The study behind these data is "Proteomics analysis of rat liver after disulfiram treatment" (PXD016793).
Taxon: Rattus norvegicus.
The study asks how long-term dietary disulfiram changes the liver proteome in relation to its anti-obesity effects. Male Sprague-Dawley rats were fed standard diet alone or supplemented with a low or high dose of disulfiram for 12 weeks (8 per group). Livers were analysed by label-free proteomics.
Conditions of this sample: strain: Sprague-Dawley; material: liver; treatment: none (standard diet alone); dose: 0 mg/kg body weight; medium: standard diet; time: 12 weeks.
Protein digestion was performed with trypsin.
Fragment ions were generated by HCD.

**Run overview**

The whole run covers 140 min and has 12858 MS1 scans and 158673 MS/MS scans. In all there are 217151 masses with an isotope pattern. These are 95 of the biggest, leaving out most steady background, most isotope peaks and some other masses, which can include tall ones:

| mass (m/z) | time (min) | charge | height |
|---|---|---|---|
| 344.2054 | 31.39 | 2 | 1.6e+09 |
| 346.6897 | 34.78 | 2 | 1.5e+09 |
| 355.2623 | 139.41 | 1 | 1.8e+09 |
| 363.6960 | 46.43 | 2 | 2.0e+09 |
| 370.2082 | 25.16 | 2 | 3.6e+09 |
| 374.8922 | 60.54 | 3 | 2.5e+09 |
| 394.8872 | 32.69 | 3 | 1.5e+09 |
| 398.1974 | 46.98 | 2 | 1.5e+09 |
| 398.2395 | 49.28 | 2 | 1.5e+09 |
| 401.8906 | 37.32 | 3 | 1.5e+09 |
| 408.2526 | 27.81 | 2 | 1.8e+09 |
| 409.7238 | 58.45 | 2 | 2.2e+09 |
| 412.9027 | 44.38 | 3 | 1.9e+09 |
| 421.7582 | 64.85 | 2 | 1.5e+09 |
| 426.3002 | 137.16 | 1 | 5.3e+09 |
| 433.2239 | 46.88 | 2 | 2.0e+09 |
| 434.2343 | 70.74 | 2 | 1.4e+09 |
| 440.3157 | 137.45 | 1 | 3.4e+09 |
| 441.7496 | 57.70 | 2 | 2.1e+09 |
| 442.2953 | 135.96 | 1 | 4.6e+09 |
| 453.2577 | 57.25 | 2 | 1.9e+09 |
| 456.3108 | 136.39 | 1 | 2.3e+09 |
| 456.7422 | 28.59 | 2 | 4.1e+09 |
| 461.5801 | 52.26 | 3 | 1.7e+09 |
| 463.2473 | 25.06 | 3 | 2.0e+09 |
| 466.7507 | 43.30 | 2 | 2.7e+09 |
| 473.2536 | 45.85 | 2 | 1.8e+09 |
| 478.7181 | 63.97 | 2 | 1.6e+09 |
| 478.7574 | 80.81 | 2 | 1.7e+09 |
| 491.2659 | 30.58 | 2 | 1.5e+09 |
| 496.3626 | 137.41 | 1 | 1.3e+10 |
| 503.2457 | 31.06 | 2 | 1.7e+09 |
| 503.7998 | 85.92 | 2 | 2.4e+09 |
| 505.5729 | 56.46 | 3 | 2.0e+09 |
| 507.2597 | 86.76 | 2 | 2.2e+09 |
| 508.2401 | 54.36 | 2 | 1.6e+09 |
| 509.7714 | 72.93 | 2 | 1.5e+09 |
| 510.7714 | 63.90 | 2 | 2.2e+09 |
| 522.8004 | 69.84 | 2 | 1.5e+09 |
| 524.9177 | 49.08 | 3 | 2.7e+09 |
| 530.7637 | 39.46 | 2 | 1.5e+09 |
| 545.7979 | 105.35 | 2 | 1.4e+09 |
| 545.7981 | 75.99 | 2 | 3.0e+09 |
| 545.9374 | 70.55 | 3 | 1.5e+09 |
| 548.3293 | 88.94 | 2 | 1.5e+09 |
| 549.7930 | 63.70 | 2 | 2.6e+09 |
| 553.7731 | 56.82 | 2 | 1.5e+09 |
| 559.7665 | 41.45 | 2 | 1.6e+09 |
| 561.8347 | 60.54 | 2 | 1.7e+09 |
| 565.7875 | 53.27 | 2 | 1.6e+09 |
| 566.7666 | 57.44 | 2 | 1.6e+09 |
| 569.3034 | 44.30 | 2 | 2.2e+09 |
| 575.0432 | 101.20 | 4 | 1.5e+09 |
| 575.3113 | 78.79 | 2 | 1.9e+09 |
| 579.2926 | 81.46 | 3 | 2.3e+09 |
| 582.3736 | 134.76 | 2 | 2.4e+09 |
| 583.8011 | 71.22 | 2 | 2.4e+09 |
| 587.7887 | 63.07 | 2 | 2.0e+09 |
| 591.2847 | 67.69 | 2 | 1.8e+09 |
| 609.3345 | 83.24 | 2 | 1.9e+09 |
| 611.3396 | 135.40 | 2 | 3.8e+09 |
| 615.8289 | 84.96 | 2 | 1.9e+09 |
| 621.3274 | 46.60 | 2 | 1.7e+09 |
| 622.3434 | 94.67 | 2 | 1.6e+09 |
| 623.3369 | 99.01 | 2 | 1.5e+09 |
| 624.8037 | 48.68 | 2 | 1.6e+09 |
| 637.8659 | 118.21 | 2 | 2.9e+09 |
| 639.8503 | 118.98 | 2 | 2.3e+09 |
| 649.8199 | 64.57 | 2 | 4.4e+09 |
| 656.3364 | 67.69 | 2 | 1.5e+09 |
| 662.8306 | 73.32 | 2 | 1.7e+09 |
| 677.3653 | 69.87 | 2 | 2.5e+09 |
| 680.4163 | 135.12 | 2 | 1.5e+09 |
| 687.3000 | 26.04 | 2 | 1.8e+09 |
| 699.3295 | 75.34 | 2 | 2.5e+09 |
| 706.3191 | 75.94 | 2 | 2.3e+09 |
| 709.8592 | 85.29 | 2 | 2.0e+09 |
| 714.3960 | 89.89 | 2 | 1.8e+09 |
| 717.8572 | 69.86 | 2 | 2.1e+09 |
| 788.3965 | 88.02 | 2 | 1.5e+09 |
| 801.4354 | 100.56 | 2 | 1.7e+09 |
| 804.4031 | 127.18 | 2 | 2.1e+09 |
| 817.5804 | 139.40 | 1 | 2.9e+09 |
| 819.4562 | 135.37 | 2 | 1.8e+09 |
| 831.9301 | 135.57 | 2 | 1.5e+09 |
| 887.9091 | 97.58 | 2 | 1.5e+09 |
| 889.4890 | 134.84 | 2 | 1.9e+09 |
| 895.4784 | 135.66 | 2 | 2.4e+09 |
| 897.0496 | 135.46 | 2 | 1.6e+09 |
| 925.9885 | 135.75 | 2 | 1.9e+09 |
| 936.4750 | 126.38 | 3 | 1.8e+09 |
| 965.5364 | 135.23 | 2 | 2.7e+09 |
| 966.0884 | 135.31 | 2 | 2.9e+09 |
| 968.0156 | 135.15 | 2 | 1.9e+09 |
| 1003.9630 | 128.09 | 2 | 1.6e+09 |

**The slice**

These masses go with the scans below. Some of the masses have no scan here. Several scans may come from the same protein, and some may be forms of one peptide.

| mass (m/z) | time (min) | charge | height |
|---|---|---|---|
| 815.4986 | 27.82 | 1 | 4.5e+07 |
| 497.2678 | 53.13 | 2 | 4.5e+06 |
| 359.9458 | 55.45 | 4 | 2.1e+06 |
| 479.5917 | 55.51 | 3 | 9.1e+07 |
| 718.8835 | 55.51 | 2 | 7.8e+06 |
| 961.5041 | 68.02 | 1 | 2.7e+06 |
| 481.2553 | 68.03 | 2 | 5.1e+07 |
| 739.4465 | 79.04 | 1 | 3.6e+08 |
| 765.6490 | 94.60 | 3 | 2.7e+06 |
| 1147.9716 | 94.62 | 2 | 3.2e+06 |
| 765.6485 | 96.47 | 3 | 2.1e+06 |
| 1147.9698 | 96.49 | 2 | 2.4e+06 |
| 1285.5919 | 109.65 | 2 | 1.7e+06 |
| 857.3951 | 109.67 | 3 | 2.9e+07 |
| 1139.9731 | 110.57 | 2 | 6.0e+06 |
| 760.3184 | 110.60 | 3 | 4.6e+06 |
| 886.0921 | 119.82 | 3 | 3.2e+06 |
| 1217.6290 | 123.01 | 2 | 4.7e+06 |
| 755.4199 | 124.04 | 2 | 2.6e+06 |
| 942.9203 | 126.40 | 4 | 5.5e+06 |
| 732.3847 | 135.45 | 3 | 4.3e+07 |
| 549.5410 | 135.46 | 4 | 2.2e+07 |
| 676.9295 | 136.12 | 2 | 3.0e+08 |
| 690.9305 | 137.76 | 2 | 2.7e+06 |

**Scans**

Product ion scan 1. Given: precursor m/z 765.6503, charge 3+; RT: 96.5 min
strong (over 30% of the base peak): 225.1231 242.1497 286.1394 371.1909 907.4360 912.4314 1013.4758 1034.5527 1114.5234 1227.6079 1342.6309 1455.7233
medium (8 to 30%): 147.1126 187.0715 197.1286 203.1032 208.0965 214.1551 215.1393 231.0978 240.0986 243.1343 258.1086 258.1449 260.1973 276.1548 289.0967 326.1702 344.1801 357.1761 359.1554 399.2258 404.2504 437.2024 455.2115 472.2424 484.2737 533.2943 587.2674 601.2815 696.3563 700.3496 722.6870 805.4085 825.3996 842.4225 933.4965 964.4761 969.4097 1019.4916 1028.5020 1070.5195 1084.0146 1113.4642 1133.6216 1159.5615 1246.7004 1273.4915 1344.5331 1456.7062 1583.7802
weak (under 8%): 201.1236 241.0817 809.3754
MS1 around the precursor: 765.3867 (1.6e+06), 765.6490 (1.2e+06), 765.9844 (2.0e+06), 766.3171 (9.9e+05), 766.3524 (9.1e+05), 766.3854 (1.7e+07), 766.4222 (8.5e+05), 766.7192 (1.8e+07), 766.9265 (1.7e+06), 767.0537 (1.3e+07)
Fragment annotation: 147.1126 (y1+), 809.3754 (y7+), 969.4097 (y8+), 1113.4642 (y10+), 1273.4915 (y11+), 1344.5331 (y12+)
Peptide matches:
- GMC[Carbamidomethyl]QLITM[Oxidation]AC[Carbamidomethyl]GSC[Carbamidomethyl]SNENAFK, low, 55%
- GM[Oxidation]C[Carbamidomethyl]QLITMAC[Carbamidomethyl]GSC[Carbamidomethyl]SNENAFK, very low, 35%
Source protein: 4-aminobutyrate aminotransferase, mitochondrial (Abat, P50554)
Likely also present: IQEITEQLDITTSEYEKEK (3+), giving 242.1497 (b2+), 276.1548 (y2+), 371.1909 (b3+), 404.2504 (y3+), 484.2737 (b4+), 533.2943 (y4+), 696.3563 (y5+), 825.3996 (y6+), 842.4225 (b7+), 912.4314 (y7+), 1013.4758 (y8+), 1114.5234 (y9+), 1227.6079 (y10+), 1342.6309 (y11+), 1455.7233 (y12+), 1583.7802 (y13+)

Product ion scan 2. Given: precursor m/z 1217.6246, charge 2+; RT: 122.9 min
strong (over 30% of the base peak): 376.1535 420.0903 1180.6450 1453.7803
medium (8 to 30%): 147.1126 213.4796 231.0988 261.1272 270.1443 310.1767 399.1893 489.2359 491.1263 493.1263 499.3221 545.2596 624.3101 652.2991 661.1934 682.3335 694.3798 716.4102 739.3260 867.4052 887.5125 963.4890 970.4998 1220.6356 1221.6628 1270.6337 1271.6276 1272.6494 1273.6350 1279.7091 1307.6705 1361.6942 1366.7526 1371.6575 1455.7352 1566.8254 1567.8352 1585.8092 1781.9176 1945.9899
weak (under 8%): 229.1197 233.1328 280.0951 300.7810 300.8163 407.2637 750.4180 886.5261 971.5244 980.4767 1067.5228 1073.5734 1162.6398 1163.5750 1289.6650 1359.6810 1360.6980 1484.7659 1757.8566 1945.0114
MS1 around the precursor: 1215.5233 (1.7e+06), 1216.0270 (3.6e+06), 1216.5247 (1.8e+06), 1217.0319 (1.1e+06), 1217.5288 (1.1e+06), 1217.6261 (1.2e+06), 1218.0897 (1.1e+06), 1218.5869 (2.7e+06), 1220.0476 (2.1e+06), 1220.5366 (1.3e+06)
Fragment annotation: 147.1126 (y1+), 229.1197 (int LD), 233.1328 (a2+), 261.1272 (b2+), 376.1535 (b3+), 489.2359 (b4+), 499.3221 (y5+), 652.2991 (b5+), 682.3335 (int PIGYNH), 739.3260 (b6+), 750.4180 (y7+), 867.4052 (b7+), 970.4998 (y9+), 980.4767 (b8+), 1067.5228 (b9+), 1180.6450 (y11+), 1279.7091 (y12+), 1366.7526 (y13+), 1453.7803 (y14+), 1945.0114 (y18+)
Peptide matches:
- M[Oxidation]LDLYSQISSVPIGYNHPALAK isolated at M+1, high, 99%
Source protein: 4-aminobutyrate aminotransferase, mitochondrial (Abat, P50554)

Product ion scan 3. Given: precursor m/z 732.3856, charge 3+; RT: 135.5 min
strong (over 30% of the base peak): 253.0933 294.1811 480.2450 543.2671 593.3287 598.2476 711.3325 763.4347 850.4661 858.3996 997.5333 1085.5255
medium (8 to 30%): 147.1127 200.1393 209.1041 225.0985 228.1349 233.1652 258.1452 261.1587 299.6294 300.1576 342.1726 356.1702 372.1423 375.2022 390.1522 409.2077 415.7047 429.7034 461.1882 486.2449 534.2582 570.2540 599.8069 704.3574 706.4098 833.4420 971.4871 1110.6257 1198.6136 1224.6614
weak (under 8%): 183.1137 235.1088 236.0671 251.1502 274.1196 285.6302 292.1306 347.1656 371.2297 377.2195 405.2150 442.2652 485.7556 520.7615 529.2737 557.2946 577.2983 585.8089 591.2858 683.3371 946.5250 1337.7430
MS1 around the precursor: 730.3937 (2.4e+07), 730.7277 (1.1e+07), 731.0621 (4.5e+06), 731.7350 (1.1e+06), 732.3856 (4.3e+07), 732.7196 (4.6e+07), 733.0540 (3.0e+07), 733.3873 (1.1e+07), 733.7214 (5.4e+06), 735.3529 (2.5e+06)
Fragment annotation: 147.1127 (y1+), 200.1393 (int LN-CO), 209.1041 (int HA), 225.0985 (a2+), 228.1349 (int LN), 233.1652 (int LF-CO), 235.1088 (int FS), 251.1502 (int HL), 253.0933 (b2+), 258.1452 (int SGI), 261.1587 (int LF), 274.1196 (int FSG-H2O), 292.1306 (int FSG), 294.1811 (y2+), 299.6294 (b5++), 300.1576 (int LAD), 347.1656 (b6-H2O++), 356.1702 (b6++), 371.2297 (int SGIL), 372.1423 (b3-H2O+), 375.2022 (int FLN), 390.1522 (b3+), 405.2150 (int IFSG), 409.2077 (y3+), 429.7034 (b7++), 461.1882 (b4+), 480.2450 (y4+), 486.2449 (b8++), 534.2582 (b9-H2O++), 543.2671 (b9++), 570.2540 (a5+), 593.3287 (y5+), 598.2476 (b5+), 599.8069 (b10++), 683.3371 (a6+), 706.4098 (y6+), 711.3325 (b6+), 763.4347 (y7+), 833.4420 (y8-NH3+), 850.4661 (y8+), 858.3996 (b7+), 971.4871 (b8+), 997.5333 (y9+), 1085.5255 (b9+), 1110.6257 (y10+), 1198.6136 (b10+), 1224.6614 (y11+), 1337.7430 (y12+)
Peptide matches:
- DHHAHLFLNIFSGILADFK, high, 99%
Source protein: 4-aminobutyrate aminotransferase, mitochondrial (Abat, P50554)

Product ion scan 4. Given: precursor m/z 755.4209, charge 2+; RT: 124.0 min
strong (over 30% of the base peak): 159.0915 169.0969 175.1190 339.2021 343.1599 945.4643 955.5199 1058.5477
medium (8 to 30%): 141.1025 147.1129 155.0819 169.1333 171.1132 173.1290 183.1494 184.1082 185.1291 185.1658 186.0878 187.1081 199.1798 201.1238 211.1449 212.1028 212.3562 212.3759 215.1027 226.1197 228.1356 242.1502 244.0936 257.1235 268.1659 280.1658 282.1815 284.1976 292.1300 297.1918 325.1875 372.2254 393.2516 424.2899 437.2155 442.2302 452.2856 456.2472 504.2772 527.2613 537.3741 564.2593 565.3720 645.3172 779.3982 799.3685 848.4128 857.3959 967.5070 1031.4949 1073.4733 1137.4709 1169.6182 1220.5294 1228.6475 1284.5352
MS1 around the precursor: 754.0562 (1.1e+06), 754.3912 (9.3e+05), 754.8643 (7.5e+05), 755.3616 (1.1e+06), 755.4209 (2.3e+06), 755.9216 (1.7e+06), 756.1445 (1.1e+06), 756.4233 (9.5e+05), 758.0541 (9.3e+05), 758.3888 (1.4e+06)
Fragment annotation: 141.1025 (a2+), 147.1129 (y1+), 169.0969 (b2+), 242.1502 (int ALG), 282.1815 (b3+), 284.1976 (int LGI), 339.2021 (b4+), 424.2899 (a5+), 452.2856 (b5+), 537.3741 (a6+), 565.3720 (b6+), 848.4128 (y7+), 945.4643 (y8+), 1058.5477 (y9+), 1228.6475 (y11+)
Peptide matches:
- PALGILPPENFVDK, high, 99%
Source protein: 4-aminobutyrate aminotransferase, mitochondrial (Abat, P50554)

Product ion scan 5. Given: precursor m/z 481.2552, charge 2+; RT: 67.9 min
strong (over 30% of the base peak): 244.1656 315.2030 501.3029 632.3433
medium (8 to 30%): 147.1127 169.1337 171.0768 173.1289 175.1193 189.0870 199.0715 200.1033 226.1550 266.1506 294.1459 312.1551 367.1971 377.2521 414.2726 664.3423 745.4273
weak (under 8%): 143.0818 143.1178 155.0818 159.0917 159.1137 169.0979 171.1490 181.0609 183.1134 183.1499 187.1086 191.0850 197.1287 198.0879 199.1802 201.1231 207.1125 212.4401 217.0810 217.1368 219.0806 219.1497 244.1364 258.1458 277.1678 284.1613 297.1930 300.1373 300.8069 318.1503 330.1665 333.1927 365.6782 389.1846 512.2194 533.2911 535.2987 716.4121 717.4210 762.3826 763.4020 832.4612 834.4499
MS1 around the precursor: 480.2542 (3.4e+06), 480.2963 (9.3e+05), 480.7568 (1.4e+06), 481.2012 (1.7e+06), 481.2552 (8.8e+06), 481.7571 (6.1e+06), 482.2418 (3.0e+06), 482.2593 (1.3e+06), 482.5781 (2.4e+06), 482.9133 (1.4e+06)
Fragment annotation: 147.1127 (y1+), 159.1137 (int SV-CO), 169.0979 (int AP), 173.1289 (int SL-CO), 183.1134 (int SL-H2O), 187.1086 (int SV), 189.0870 (a2+), 191.0850 (int MS-CO), 199.0715 (b2-H2O+), 201.1231 (int SL), 217.0810 (b2+), 219.0806 (int MS), 226.1550 (y2-H2O+), 244.1656 (y2+), 258.1458 (int SVA), 297.1930 (y3-H2O+), 300.1373 (int MSV-H2O), 312.1551 (b3-H2O+), 315.2030 (y3+), 318.1503 (int MSV), 330.1665 (b3+), 389.1846 (int MSVA), 414.2726 (y4+), 501.3029 (y5+), 632.3433 (y6+), 745.4273 (y7+), 832.4612 (y8+)
Peptide matches:
- ESLMSVAPK, high, 99%
Source protein: 4-aminobutyrate aminotransferase, mitochondrial (Abat, P50554)
Likely also present: GAAVEVNFR (2+), giving 175.1193 (y1+), 200.1033 (b3+), 535.2987 (y4+), 664.3423 (y5+), 834.4499 (y7+)

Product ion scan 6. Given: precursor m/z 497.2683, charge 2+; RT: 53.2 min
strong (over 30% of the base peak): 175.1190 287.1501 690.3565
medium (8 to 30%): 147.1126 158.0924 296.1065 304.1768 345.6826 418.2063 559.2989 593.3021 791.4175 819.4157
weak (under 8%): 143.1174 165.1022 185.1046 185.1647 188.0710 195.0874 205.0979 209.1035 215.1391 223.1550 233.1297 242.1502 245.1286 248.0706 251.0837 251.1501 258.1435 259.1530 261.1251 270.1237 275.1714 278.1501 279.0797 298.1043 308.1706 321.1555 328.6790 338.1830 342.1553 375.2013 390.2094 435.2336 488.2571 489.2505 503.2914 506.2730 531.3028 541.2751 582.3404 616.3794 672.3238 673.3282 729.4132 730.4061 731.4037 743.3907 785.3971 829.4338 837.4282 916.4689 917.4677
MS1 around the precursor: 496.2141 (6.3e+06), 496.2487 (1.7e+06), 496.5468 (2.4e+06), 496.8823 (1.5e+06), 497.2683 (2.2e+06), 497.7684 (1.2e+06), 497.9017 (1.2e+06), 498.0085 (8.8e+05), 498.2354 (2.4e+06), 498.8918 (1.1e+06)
Fragment annotation: 158.0924 (y1-NH3+), 175.1190 (y1+), 233.1297 (int PY-CO), 245.1286 (y4-NH3++), 261.1251 (int PY), 287.1501 (b2-NH3+), 304.1768 (b2+), 321.1555 (y2-NH3+), 328.6790 (b6++), 338.1830 (y2+), 345.6826 (y6++), 418.2063 (y3-NH3+), 435.2336 (y3+), 488.2571 (b4+), 489.2505 (y4-NH3+), 506.2730 (y4+), 531.3028 (a5+), 559.2989 (b5+), 593.3021 (y5+), 673.3282 (y6-NH3+), 690.3565 (y6+), 791.4175 (a7+), 819.4157 (b7+), 829.4338 (y7-NH3+)
Peptide matches:
- FRPSAPYR, high, 99%
Source protein: 4-aminobutyrate aminotransferase, mitochondrial (Abat, P50554)

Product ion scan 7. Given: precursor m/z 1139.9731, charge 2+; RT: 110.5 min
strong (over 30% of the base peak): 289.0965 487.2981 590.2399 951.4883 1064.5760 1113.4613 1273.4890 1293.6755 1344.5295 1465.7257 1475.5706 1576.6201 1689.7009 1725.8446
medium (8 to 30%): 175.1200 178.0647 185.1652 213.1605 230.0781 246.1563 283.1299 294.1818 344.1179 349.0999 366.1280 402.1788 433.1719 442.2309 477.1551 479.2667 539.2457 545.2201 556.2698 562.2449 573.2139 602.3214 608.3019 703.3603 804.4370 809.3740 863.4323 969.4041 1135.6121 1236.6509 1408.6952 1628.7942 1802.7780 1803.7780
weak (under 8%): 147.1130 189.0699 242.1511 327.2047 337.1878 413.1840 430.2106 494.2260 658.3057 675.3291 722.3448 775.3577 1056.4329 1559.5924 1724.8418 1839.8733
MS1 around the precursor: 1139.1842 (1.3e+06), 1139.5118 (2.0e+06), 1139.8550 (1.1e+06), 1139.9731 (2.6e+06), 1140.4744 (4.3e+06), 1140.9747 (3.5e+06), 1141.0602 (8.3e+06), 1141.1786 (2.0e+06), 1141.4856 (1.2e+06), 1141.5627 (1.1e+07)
Fragment annotation: 147.1130 (y1+), 189.0699 (b2+), 289.0965 (int AC[Carbamidomethyl]G), 294.1818 (y2+), 349.0999 (b3+), 402.1788 (int C[Carbamidomethyl]QL), 477.1551 (b4+), 479.2667 (y4+), 562.2449 (a5+), 573.2139 (b5-NH3+), 590.2399 (b5+), 608.3019 (y5+), 722.3448 (y6+), 809.3740 (y7+), 969.4041 (y8+), 1056.4329 (y9+), 1113.4613 (y10+), 1273.4890 (y11+), 1344.5295 (y12+), 1475.5706 (y13+), 1559.5924 (y14-NH3+), 1576.6201 (y14+), 1689.7009 (y15+), 1802.7780 (y16+), 1803.7780 (y16+ iso1)
Peptide matches:
- GMC[Carbamidomethyl]QLITMAC[Carbamidomethyl]GSC[Carbamidomethyl]SNENAFK, high, 99%
Source protein: 4-aminobutyrate aminotransferase, mitochondrial (Abat, P50554)

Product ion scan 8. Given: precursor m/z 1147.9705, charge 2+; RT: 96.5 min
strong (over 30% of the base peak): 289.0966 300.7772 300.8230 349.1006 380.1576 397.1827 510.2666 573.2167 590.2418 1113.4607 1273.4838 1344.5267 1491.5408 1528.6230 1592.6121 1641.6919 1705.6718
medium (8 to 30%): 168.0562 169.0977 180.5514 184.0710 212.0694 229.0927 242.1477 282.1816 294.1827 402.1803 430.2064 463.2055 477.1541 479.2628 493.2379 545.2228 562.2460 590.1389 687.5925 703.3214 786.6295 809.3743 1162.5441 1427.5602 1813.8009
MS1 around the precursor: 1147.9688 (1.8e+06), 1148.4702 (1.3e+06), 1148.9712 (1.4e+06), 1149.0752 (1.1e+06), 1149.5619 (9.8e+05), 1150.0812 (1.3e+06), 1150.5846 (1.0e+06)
Relative to scan 7, the neutral mass is about 15.99 Da heavier. The peaks in common include scan 7's b4+, b5+, y2+, y4+, y7+, y10+, y11+ and y12+. Shifted by that mass: scan 7's y13+ to 1491.5408, y14+ to 1592.6121, y15+ to 1705.6718.
Fragment annotation: 242.1477 (int QL), 289.0966 (int C[Carbamidomethyl]Q), 294.1827 (y2+), 349.1006 (b3+), 402.1803 (int C[Carbamidomethyl]QL), 477.1541 (b4+), 479.2628 (y4+), 562.2460 (a5+), 573.2167 (b5-NH3+), 590.2418 (b5+), 703.3214 (b6+), 809.3743 (y7+), 1113.4607 (y10+), 1273.4838 (y11+), 1344.5267 (y12+), 1427.5602 (y13-CH4SO+), 1491.5408 (y13+), 1592.6121 (y14+), 1641.6919 (y15-CH4SO+), 1705.6718 (y15+)
Peptide matches:
- GMC[Carbamidomethyl]QLITM[Oxidation]AC[Carbamidomethyl]GSC[Carbamidomethyl]SNENAFK, high, 99%
Source protein: 4-aminobutyrate aminotransferase, mitochondrial (Abat, P50554)

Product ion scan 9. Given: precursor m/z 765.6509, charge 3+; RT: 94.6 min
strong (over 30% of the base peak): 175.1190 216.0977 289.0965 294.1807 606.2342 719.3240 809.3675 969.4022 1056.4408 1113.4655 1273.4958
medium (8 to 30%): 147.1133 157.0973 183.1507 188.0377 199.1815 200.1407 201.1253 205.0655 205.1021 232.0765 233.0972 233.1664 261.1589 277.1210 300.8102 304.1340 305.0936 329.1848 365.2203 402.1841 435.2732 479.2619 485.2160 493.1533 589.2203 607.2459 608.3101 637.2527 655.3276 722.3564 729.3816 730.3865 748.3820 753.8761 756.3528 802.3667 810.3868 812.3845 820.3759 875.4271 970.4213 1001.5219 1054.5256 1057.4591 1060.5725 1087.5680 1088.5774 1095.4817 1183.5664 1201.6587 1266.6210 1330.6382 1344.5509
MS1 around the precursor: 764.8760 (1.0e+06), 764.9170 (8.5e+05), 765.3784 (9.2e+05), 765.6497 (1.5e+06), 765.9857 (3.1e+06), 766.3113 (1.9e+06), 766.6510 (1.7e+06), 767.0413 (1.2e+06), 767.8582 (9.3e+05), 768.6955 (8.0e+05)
The same neutral mass as scan 8, in a different charge state, but 2 min earlier. A modification may sit on another residue here, which would move the fragments between the two sites. Shared peaks include that scan's y2+, y4+, y7+, y10+, y11+ and y12+.
Fragment annotation: 147.1133 (y1+), 205.0655 (b2+), 205.1021 (int TM-CO), 232.0765 (int AC[Carbamidomethyl]), 233.0972 (int TM), 289.0965 (int C[Carbamidomethyl]Q), 294.1807 (y2+), 304.1340 (int TMA), 305.0936 (int C[Carbamidomethyl]GS), 365.2203 (y3+), 402.1841 (int C[Carbamidomethyl]QL), 479.2619 (y4+), 485.2160 (y8++), 493.1533 (b4+), 589.2203 (b5-NH3+), 606.2342 (b5+), 608.3101 (y5+), 637.2527 (y11++), 655.3276 (b6-CH4SO+), 719.3240 (b6+), 722.3564 (y6+), 802.3667 (b7-H2O+), 809.3675 (y7+), 820.3759 (b7+), 969.4022 (y8+), 1056.4408 (y9+), 1113.4655 (y10+), 1273.4958 (y11+), 1344.5509 (y12+)
Peptide matches:
- GM[Oxidation]C[Carbamidomethyl]QLITMAC[Carbamidomethyl]GSC[Carbamidomethyl]SNENAFK, high, 99%
Source protein: 4-aminobutyrate aminotransferase, mitochondrial (Abat, P50554)

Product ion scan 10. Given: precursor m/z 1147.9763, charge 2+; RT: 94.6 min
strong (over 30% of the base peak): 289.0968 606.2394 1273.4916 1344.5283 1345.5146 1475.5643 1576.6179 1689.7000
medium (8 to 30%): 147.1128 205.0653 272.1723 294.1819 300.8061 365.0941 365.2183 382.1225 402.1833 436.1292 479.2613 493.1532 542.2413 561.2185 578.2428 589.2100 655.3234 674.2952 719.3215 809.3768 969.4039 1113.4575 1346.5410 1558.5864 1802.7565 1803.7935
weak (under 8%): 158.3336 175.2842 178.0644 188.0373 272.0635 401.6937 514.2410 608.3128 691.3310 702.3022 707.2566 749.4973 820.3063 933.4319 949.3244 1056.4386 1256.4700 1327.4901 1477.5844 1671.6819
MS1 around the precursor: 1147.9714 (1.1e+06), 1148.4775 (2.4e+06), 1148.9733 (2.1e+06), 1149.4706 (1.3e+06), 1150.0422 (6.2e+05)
Same neutral mass as scan 9, at another charge and at about the same time. The peaks in common include scan 9's y3+, y4+, y7+, y8+, y9+, y10+, y11+ and y12+.
Fragment annotation: 147.1128 (y1+), 205.0653 (b2+), 289.0968 (int C[Carbamidomethyl]Q), 294.1819 (y2+), 365.0941 (b3+), 365.2183 (y3+), 402.1833 (int C[Carbamidomethyl]QL), 436.1292 (int M[Oxidation]C[Carbamidomethyl]Q), 479.2613 (y4+), 493.1532 (b4+), 542.2413 (b5-CH4SO+), 578.2428 (a5+), 589.2100 (b5-NH3+), 606.2394 (b5+), 655.3234 (b6-CH4SO+), 719.3215 (b6+), 809.3768 (y7+), 969.4039 (y8+), 1056.4386 (y9+), 1113.4575 (y10+), 1256.4700 (y11-NH3+), 1273.4916 (y11+), 1344.5283 (y12+), 1475.5643 (y13+), 1576.6179 (y14+), 1671.6819 (y15-H2O+), 1689.7000 (y15+)
Peptide matches:
- GM[Oxidation]C[Carbamidomethyl]QLITMAC[Carbamidomethyl]GSC[Carbamidomethyl]SNENAFK, high, 99%
Source protein: 4-aminobutyrate aminotransferase, mitochondrial (Abat, P50554)

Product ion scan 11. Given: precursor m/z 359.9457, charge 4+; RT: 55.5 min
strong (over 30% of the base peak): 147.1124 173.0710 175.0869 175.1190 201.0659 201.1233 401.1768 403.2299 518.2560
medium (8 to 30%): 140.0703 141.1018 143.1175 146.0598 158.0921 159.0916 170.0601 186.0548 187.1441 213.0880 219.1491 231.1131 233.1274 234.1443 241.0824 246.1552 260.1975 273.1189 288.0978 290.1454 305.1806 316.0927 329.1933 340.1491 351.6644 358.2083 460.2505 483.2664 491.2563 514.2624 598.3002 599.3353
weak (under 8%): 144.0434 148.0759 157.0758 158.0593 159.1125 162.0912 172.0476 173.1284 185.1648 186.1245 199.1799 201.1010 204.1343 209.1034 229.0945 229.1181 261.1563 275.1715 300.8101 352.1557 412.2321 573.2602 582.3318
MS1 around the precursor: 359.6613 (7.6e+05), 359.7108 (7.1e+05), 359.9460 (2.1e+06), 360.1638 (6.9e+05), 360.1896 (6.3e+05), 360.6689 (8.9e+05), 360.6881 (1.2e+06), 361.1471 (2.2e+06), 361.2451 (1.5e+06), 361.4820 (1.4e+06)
Fragment annotation: 147.1124 (y1+), 186.1245 (y2-H2O+), 204.1343 (y2+), 275.1715 (y3+), 401.1768 (b3+), 412.2321 (y4+), 483.2664 (y5+), 514.2624 (b4+), 582.3318 (y6+)
Peptide matches:
- REDLLNNVAHAGK, fairly high, 90%
Source protein: 4-aminobutyrate aminotransferase, mitochondrial (Abat, P50554)

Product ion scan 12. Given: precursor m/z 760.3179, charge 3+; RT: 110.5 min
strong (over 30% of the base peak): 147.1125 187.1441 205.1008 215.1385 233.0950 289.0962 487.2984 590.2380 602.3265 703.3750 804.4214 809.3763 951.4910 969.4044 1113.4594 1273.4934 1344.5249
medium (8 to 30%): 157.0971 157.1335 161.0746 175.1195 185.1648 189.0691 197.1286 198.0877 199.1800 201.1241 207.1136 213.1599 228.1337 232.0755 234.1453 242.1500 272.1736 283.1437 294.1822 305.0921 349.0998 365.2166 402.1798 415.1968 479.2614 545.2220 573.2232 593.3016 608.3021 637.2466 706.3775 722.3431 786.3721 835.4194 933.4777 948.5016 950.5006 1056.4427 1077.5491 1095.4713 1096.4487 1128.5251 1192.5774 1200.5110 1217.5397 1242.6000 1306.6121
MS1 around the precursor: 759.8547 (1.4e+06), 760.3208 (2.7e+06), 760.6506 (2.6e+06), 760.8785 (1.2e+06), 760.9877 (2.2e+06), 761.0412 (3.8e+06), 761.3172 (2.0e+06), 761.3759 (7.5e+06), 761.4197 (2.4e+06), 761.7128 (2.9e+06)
Same neutral mass as scan 7, in a different charge state and at about the same time. Shared peaks include scan 7's y5+, y6+, y7+, y8+, y9+, y10+, y11+ and y12+.
Fragment annotation: 147.1125 (y1+), 161.0746 (a2+), 189.0691 (b2+), 289.0962 (int AC[Carbamidomethyl]G), 294.1822 (y2+), 305.0921 (int C[Carbamidomethyl]GS), 349.0998 (b3+), 365.2166 (y3+), 402.1798 (int C[Carbamidomethyl]QL), 479.2614 (y4+), 573.2232 (b5-NH3+), 590.2380 (b5+), 608.3021 (y5+), 637.2466 (y11++), 722.3431 (y6+), 786.3721 (b7-H2O+), 809.3763 (y7+), 969.4044 (y8+), 1056.4427 (y9+), 1096.4487 (y10-NH3+), 1113.4594 (y10+), 1273.4934 (y11+), 1344.5249 (y12+)
Peptide matches:
- GMC[Carbamidomethyl]QLITMAC[Carbamidomethyl]GSC[Carbamidomethyl]SNENAFK, high, 99%
Source protein: 4-aminobutyrate aminotransferase, mitochondrial (Abat, P50554)

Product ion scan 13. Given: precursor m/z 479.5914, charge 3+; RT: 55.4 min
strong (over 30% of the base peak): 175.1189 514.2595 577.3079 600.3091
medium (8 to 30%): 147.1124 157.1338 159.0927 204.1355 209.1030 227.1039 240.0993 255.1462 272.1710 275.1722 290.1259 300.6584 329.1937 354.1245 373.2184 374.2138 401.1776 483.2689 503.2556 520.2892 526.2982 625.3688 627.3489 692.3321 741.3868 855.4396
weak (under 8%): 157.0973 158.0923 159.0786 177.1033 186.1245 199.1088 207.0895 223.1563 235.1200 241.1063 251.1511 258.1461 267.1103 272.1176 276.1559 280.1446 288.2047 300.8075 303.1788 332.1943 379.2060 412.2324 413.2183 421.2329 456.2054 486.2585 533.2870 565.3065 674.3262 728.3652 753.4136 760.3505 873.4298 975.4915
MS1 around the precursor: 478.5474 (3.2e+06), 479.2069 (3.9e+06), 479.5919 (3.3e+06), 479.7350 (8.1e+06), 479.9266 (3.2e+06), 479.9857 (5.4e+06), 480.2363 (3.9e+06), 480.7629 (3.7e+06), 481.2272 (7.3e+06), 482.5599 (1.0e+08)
Same neutral mass as scan 11, in a different charge state and at about the same time. The peaks in common include scan 11's b3+, b4+, y1+, y2+, y3+, y4+ and y5+.
Fragment annotation: 147.1124 (y1+), 186.1245 (y2-H2O+), 204.1355 (y2+), 258.1461 (y3-NH3+), 275.1722 (y3+), 401.1776 (b3+), 412.2324 (y4+), 483.2689 (y5+), 514.2595 (b4+), 565.3065 (y6-NH3+), 627.3489 (b5+), 741.3868 (b6+), 855.4396 (b7+)
Peptide matches:
- REDLLNNVAHAGK, high, 99%
Source protein: 4-aminobutyrate aminotransferase, mitochondrial (Abat, P50554)

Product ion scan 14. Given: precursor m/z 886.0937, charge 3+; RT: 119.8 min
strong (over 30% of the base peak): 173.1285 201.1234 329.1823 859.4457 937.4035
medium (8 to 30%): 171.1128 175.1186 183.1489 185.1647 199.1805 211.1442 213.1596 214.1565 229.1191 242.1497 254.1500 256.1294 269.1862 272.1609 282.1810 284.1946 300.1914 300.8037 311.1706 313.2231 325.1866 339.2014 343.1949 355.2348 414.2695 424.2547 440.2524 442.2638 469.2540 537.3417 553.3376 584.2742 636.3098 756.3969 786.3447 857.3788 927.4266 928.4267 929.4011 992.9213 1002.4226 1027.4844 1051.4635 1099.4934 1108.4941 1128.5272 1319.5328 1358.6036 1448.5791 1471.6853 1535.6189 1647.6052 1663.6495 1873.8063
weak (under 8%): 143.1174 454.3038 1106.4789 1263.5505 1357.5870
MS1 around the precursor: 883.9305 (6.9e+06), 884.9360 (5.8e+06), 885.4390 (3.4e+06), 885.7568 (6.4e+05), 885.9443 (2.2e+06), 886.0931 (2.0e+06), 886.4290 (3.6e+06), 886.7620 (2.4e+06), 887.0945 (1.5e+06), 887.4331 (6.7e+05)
Fragment annotation: 143.1174 (int VA-CO), 171.1128 (int VA), 173.1285 (a2+), 175.1186 (y1+), 183.1489 (int PI-CO), 185.1647 (int IV-CO), 201.1234 (b2+), 211.1442 (int PI), 213.1596 (int IV), 214.1565 (int IQ-CO), 229.1191 (int VE), 242.1497 (int IQ), 254.1500 (b3-H2O+), 272.1609 (b3+), 284.1946 (int GII), 311.1706 (b4-H2O+), 329.1823 (b4+), 339.2014 (int PIQ), 355.2348 (int AGII), 414.2695 (a5+), 424.2547 (b5-H2O+), 442.2638 (b5+), 469.2540 (y3+), 537.3417 (b6-H2O+), 584.2742 (y4+), 786.3447 (y6+), 857.3788 (y7+), 937.4035 (y17++), 992.9213 (y18-H2O++), 1051.4635 (y19++), 1099.4934 (y20-NH3++), 1108.4941 (y9+), 1319.5328 (y12+), 1448.5791 (y13+), 1535.6189 (y14+), 1663.6495 (y15+), 1873.8063 (y17+)
Peptide matches:
- TVAGIIVEPIQSEGGD[Dehydrated]NHASDDFFR, fairly high, 85%
Source protein: 4-aminobutyrate aminotransferase, mitochondrial (Abat, P50554)

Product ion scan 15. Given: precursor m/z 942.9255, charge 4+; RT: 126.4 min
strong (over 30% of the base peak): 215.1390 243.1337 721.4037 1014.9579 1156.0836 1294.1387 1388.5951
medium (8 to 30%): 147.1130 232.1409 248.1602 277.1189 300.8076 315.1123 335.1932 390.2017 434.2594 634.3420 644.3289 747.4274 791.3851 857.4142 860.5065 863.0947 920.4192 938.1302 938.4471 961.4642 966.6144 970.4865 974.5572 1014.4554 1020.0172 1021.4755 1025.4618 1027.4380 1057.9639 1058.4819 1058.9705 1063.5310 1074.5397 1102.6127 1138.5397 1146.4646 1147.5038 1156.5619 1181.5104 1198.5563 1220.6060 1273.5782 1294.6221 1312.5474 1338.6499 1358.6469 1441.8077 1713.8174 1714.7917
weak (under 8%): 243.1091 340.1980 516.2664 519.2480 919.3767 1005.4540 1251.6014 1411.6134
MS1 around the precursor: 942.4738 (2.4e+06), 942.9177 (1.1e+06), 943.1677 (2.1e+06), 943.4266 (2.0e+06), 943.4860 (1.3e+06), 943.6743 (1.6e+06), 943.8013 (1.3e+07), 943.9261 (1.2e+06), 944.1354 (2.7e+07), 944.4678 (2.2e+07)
Fragment annotation: 232.1409 (y2+), 516.2664 (y4+), 644.3289 (y6+), 791.3851 (b7+), 857.4142 (y15++), 920.4192 (b8+), 938.4471 (y8+), 961.4642 (y9-CH4SO+), 1005.4540 (y18-H2O++), 1014.4554 (y18++), 1014.9579 (y18++ iso1), 1021.4755 (b9+), 1025.4618 (y9+), 1057.9639 (y19++), 1074.5397 (y10-CH4SO+), 1138.5397 (y10+), 1181.5104 (b10+), 1312.5474 (b11+), 1338.6499 (y12+), 1411.6134 (b12+), 1713.8174 (y15+)
Peptide matches:
- GFSKEELETC[Carbamidomethyl]MVNQSPGC[Carbamidomethyl]PDYSILSFM[Oxidation]GAFHGR isolated at M+1, fairly high, 95%
Source protein: 4-aminobutyrate aminotransferase, mitochondrial (Abat, P50554)

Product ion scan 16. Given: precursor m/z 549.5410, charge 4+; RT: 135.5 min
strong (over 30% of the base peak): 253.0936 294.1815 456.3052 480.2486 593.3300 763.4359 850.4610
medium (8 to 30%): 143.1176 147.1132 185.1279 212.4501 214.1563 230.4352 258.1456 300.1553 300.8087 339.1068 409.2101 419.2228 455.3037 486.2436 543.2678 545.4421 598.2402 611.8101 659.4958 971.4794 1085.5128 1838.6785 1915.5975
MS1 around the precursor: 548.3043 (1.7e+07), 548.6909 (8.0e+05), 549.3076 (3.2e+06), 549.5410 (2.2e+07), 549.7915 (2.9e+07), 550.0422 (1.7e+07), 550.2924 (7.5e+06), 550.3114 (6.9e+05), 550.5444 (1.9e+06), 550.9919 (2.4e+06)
Same neutral mass as scan 3, in a different charge state and at about the same time. Recurring here: scan 3's b9++, y1+, y2+, y3+, y4+, y5+, y7+ and y8+.
Fragment annotation: 147.1132 (y1+), 185.1279 (int LA), 253.0936 (b2+), 258.1456 (int SGI), 294.1815 (y2+), 300.1553 (int LAD), 409.2101 (y3+), 480.2486 (y4+), 486.2436 (b8++), 543.2678 (b9++), 593.3300 (y5+), 598.2402 (b5+), 763.4359 (y7+), 850.4610 (y8+), 971.4794 (b8+), 1085.5128 (b9+)
Peptide matches:
- DHHAHLFLNIFSGILADFK, high, 99%
Source protein: 4-aminobutyrate aminotransferase, mitochondrial (Abat, P50554)

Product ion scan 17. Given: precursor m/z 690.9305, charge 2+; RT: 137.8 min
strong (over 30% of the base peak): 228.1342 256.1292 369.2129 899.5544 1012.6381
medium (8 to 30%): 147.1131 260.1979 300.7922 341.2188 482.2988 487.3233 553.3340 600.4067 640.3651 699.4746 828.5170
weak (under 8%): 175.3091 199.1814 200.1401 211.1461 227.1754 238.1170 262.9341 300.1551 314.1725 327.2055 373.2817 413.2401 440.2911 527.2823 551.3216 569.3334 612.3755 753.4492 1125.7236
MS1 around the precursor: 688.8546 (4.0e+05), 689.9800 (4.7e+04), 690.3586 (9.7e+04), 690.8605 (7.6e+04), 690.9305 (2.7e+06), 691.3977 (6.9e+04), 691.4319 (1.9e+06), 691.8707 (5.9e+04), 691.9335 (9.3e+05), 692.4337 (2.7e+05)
Fragment annotation: 147.1131 (y1+), 199.1814 (int LL-CO), 227.1754 (int LL), 228.1342 (a2+), 238.1170 (b2-H2O+), 256.1292 (b2+), 260.1979 (y2+), 300.1551 (int AEV), 314.1725 (int LAE), 341.2188 (a3+), 369.2129 (b3+), 373.2817 (y3+), 413.2401 (int LAEV), 482.2988 (b4+), 487.3233 (y4+), 553.3340 (b5+), 600.4067 (y5+), 699.4746 (y6+), 828.5170 (y7+), 899.5544 (y8+), 1012.6381 (y9+), 1125.7236 (y10+)
Peptide matches:
- [Formyl]-NLLLAEVINIIK, fairly high, 90%
Source protein: 4-aminobutyrate aminotransferase, mitochondrial (Abat, P50554)

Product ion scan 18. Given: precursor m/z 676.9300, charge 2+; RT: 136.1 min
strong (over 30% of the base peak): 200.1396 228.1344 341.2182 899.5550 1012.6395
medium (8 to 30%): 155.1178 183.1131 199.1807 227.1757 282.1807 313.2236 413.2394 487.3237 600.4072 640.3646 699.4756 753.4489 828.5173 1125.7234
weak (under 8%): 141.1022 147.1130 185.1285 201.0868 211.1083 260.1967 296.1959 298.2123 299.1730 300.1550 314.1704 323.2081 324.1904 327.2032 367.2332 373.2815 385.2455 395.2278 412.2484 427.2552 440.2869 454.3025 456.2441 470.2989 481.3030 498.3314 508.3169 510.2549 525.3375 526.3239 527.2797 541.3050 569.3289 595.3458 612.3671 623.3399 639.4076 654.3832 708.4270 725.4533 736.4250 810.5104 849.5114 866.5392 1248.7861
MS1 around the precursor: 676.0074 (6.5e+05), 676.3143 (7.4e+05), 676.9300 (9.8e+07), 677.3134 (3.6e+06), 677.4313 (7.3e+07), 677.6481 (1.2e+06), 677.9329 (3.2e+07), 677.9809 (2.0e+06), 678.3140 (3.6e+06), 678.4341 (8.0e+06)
Compared with scan 17, this peptide measures about 28.00 Da lighter. Shared peaks include scan 17's y3+, y4+, y5+, y6+, y7+, y8+, y9+ and y10+. Moved by the same mass: scan 17's b2+ to 228.1344, b3+ to 341.2182, b4+ to 454.3025, b5+ to 525.3375.
Fragment annotation: 147.1130 (y1+), 185.1285 (int LA), 199.1807 (int LL-CO), 200.1396 (a2+), 201.0868 (int AE), 211.1083 (b2-NH3+), 227.1757 (int LL), 228.1344 (b2+), 260.1967 (y2+), 298.2123 (int LLA), 300.1550 (int AEV), 313.2236 (a3+), 314.1704 (int LAE), 323.2081 (b3-H2O+), 324.1904 (b3-NH3+), 327.2032 (int VIN), 341.2182 (b3+), 373.2815 (y3+), 413.2394 (int LAEV), 427.2552 (int LLAE), 440.2869 (int VINI), 454.3025 (b4+), 456.2441 (int EVIN), 470.2989 (y4-NH3+), 487.3237 (y4+), 508.3169 (b5-NH3+), 525.3375 (b5+), 600.4072 (y5+), 654.3832 (b6+), 699.4756 (y6+), 725.4533 (a7+), 736.4250 (b7-NH3+), 753.4489 (b7+), 810.5104 (y7-H2O+), 828.5173 (y7+), 849.5114 (b8-NH3+), 866.5392 (b8+), 899.5550 (y8+), 1012.6395 (y9+), 1125.7234 (y10+)
Peptide matches:
- NLLLAEVINIIK, high, 99%
Source protein: 4-aminobutyrate aminotransferase, mitochondrial (Abat, P50554)

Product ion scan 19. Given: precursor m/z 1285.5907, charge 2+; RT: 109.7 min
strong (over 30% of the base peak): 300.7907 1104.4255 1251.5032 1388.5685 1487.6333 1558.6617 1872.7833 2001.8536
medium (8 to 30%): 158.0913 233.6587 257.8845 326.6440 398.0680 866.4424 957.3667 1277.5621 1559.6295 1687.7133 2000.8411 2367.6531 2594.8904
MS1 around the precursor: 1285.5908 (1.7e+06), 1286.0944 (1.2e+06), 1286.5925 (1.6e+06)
Fragment annotation: 158.0913 (y1-NH3+), 957.3667 (y7+), 1104.4255 (y8+), 1251.5032 (y9+), 1388.5685 (y10+), 1487.6333 (y11+), 1558.6617 (y12+), 1687.7133 (y13+), 1872.7833 (y15+), 2000.8411 (y16+), 2001.8536 (y16+ iso1)
Peptide matches:
- QLNTIQNAEAVHFFC[Carbamidomethyl]NYEESR, fairly high, 90%
Source protein: 4-aminobutyrate aminotransferase, mitochondrial (Abat, P50554)

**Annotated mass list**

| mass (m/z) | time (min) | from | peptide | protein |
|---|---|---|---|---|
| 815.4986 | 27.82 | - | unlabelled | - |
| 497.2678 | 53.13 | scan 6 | FRPSAPYR | Abat |
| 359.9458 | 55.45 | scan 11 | REDLLNNVAHAGK | Abat |
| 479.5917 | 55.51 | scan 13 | REDLLNNVAHAGK | Abat |
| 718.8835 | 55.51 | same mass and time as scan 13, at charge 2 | REDLLNNVAHAGK | Abat |
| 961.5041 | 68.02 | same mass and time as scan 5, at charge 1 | ESLMSVAPK | Abat |
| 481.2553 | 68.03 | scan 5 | ESLMSVAPK | Abat |
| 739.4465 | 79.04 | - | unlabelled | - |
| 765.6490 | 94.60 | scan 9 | GM[Oxidation]C[Carbamidomethyl]QLITMAC[Carbamidomethyl]GSC[Carbamidomethyl]SNENAFK | Abat |
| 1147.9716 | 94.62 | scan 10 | GM[Oxidation]C[Carbamidomethyl]QLITMAC[Carbamidomethyl]GSC[Carbamidomethyl]SNENAFK | Abat |
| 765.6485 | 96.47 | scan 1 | GMC[Carbamidomethyl]QLITM[Oxidation]AC[Carbamidomethyl]GSC[Carbamidomethyl]SNENAFK (site uncertain) | Abat |
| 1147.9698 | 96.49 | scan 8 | GMC[Carbamidomethyl]QLITM[Oxidation]AC[Carbamidomethyl]GSC[Carbamidomethyl]SNENAFK | Abat |
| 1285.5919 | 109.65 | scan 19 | QLNTIQNAEAVHFFC[Carbamidomethyl]NYEESR | Abat |
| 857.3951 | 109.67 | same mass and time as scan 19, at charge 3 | QLNTIQNAEAVHFFC[Carbamidomethyl]NYEESR | Abat |
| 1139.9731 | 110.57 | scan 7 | GMC[Carbamidomethyl]QLITMAC[Carbamidomethyl]GSC[Carbamidomethyl]SNENAFK | Abat |
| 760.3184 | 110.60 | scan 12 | GMC[Carbamidomethyl]QLITMAC[Carbamidomethyl]GSC[Carbamidomethyl]SNENAFK | Abat |
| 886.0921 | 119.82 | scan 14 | TVAGIIVEPIQSEGGD[Dehydrated]NHASDDFFR | Abat |
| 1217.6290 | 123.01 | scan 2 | M[Oxidation]LDLYSQISSVPIGYNHPALAK isolated at M+1 | Abat |
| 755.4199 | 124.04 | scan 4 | PALGILPPENFVDK | Abat |
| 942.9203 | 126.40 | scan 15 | GFSKEELETC[Carbamidomethyl]MVNQSPGC[Carbamidomethyl]PDYSILSFM[Oxidation]GAFHGR isolated at M+1 | Abat |
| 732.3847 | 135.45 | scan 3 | DHHAHLFLNIFSGILADFK | Abat |
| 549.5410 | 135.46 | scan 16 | DHHAHLFLNIFSGILADFK | Abat |
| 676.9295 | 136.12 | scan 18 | NLLLAEVINIIK | Abat |
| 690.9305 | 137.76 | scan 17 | [Formyl]-NLLLAEVINIIK | Abat |

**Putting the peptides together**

- Scans 1, 2, 3, 4, 5, 6, 7, 8, 9, 10, 11, 12, 13, 14, 15, 16, 17, 18 and 19: 11 peptides of 4-aminobutyrate aminotransferase, mitochondrial (Abat, P50554). These scans cover residues 61-81, 93-114, 129-142, 145-173, 188-220, 286-310, 370-377, 389-413 and 482-500 of its 500 residues.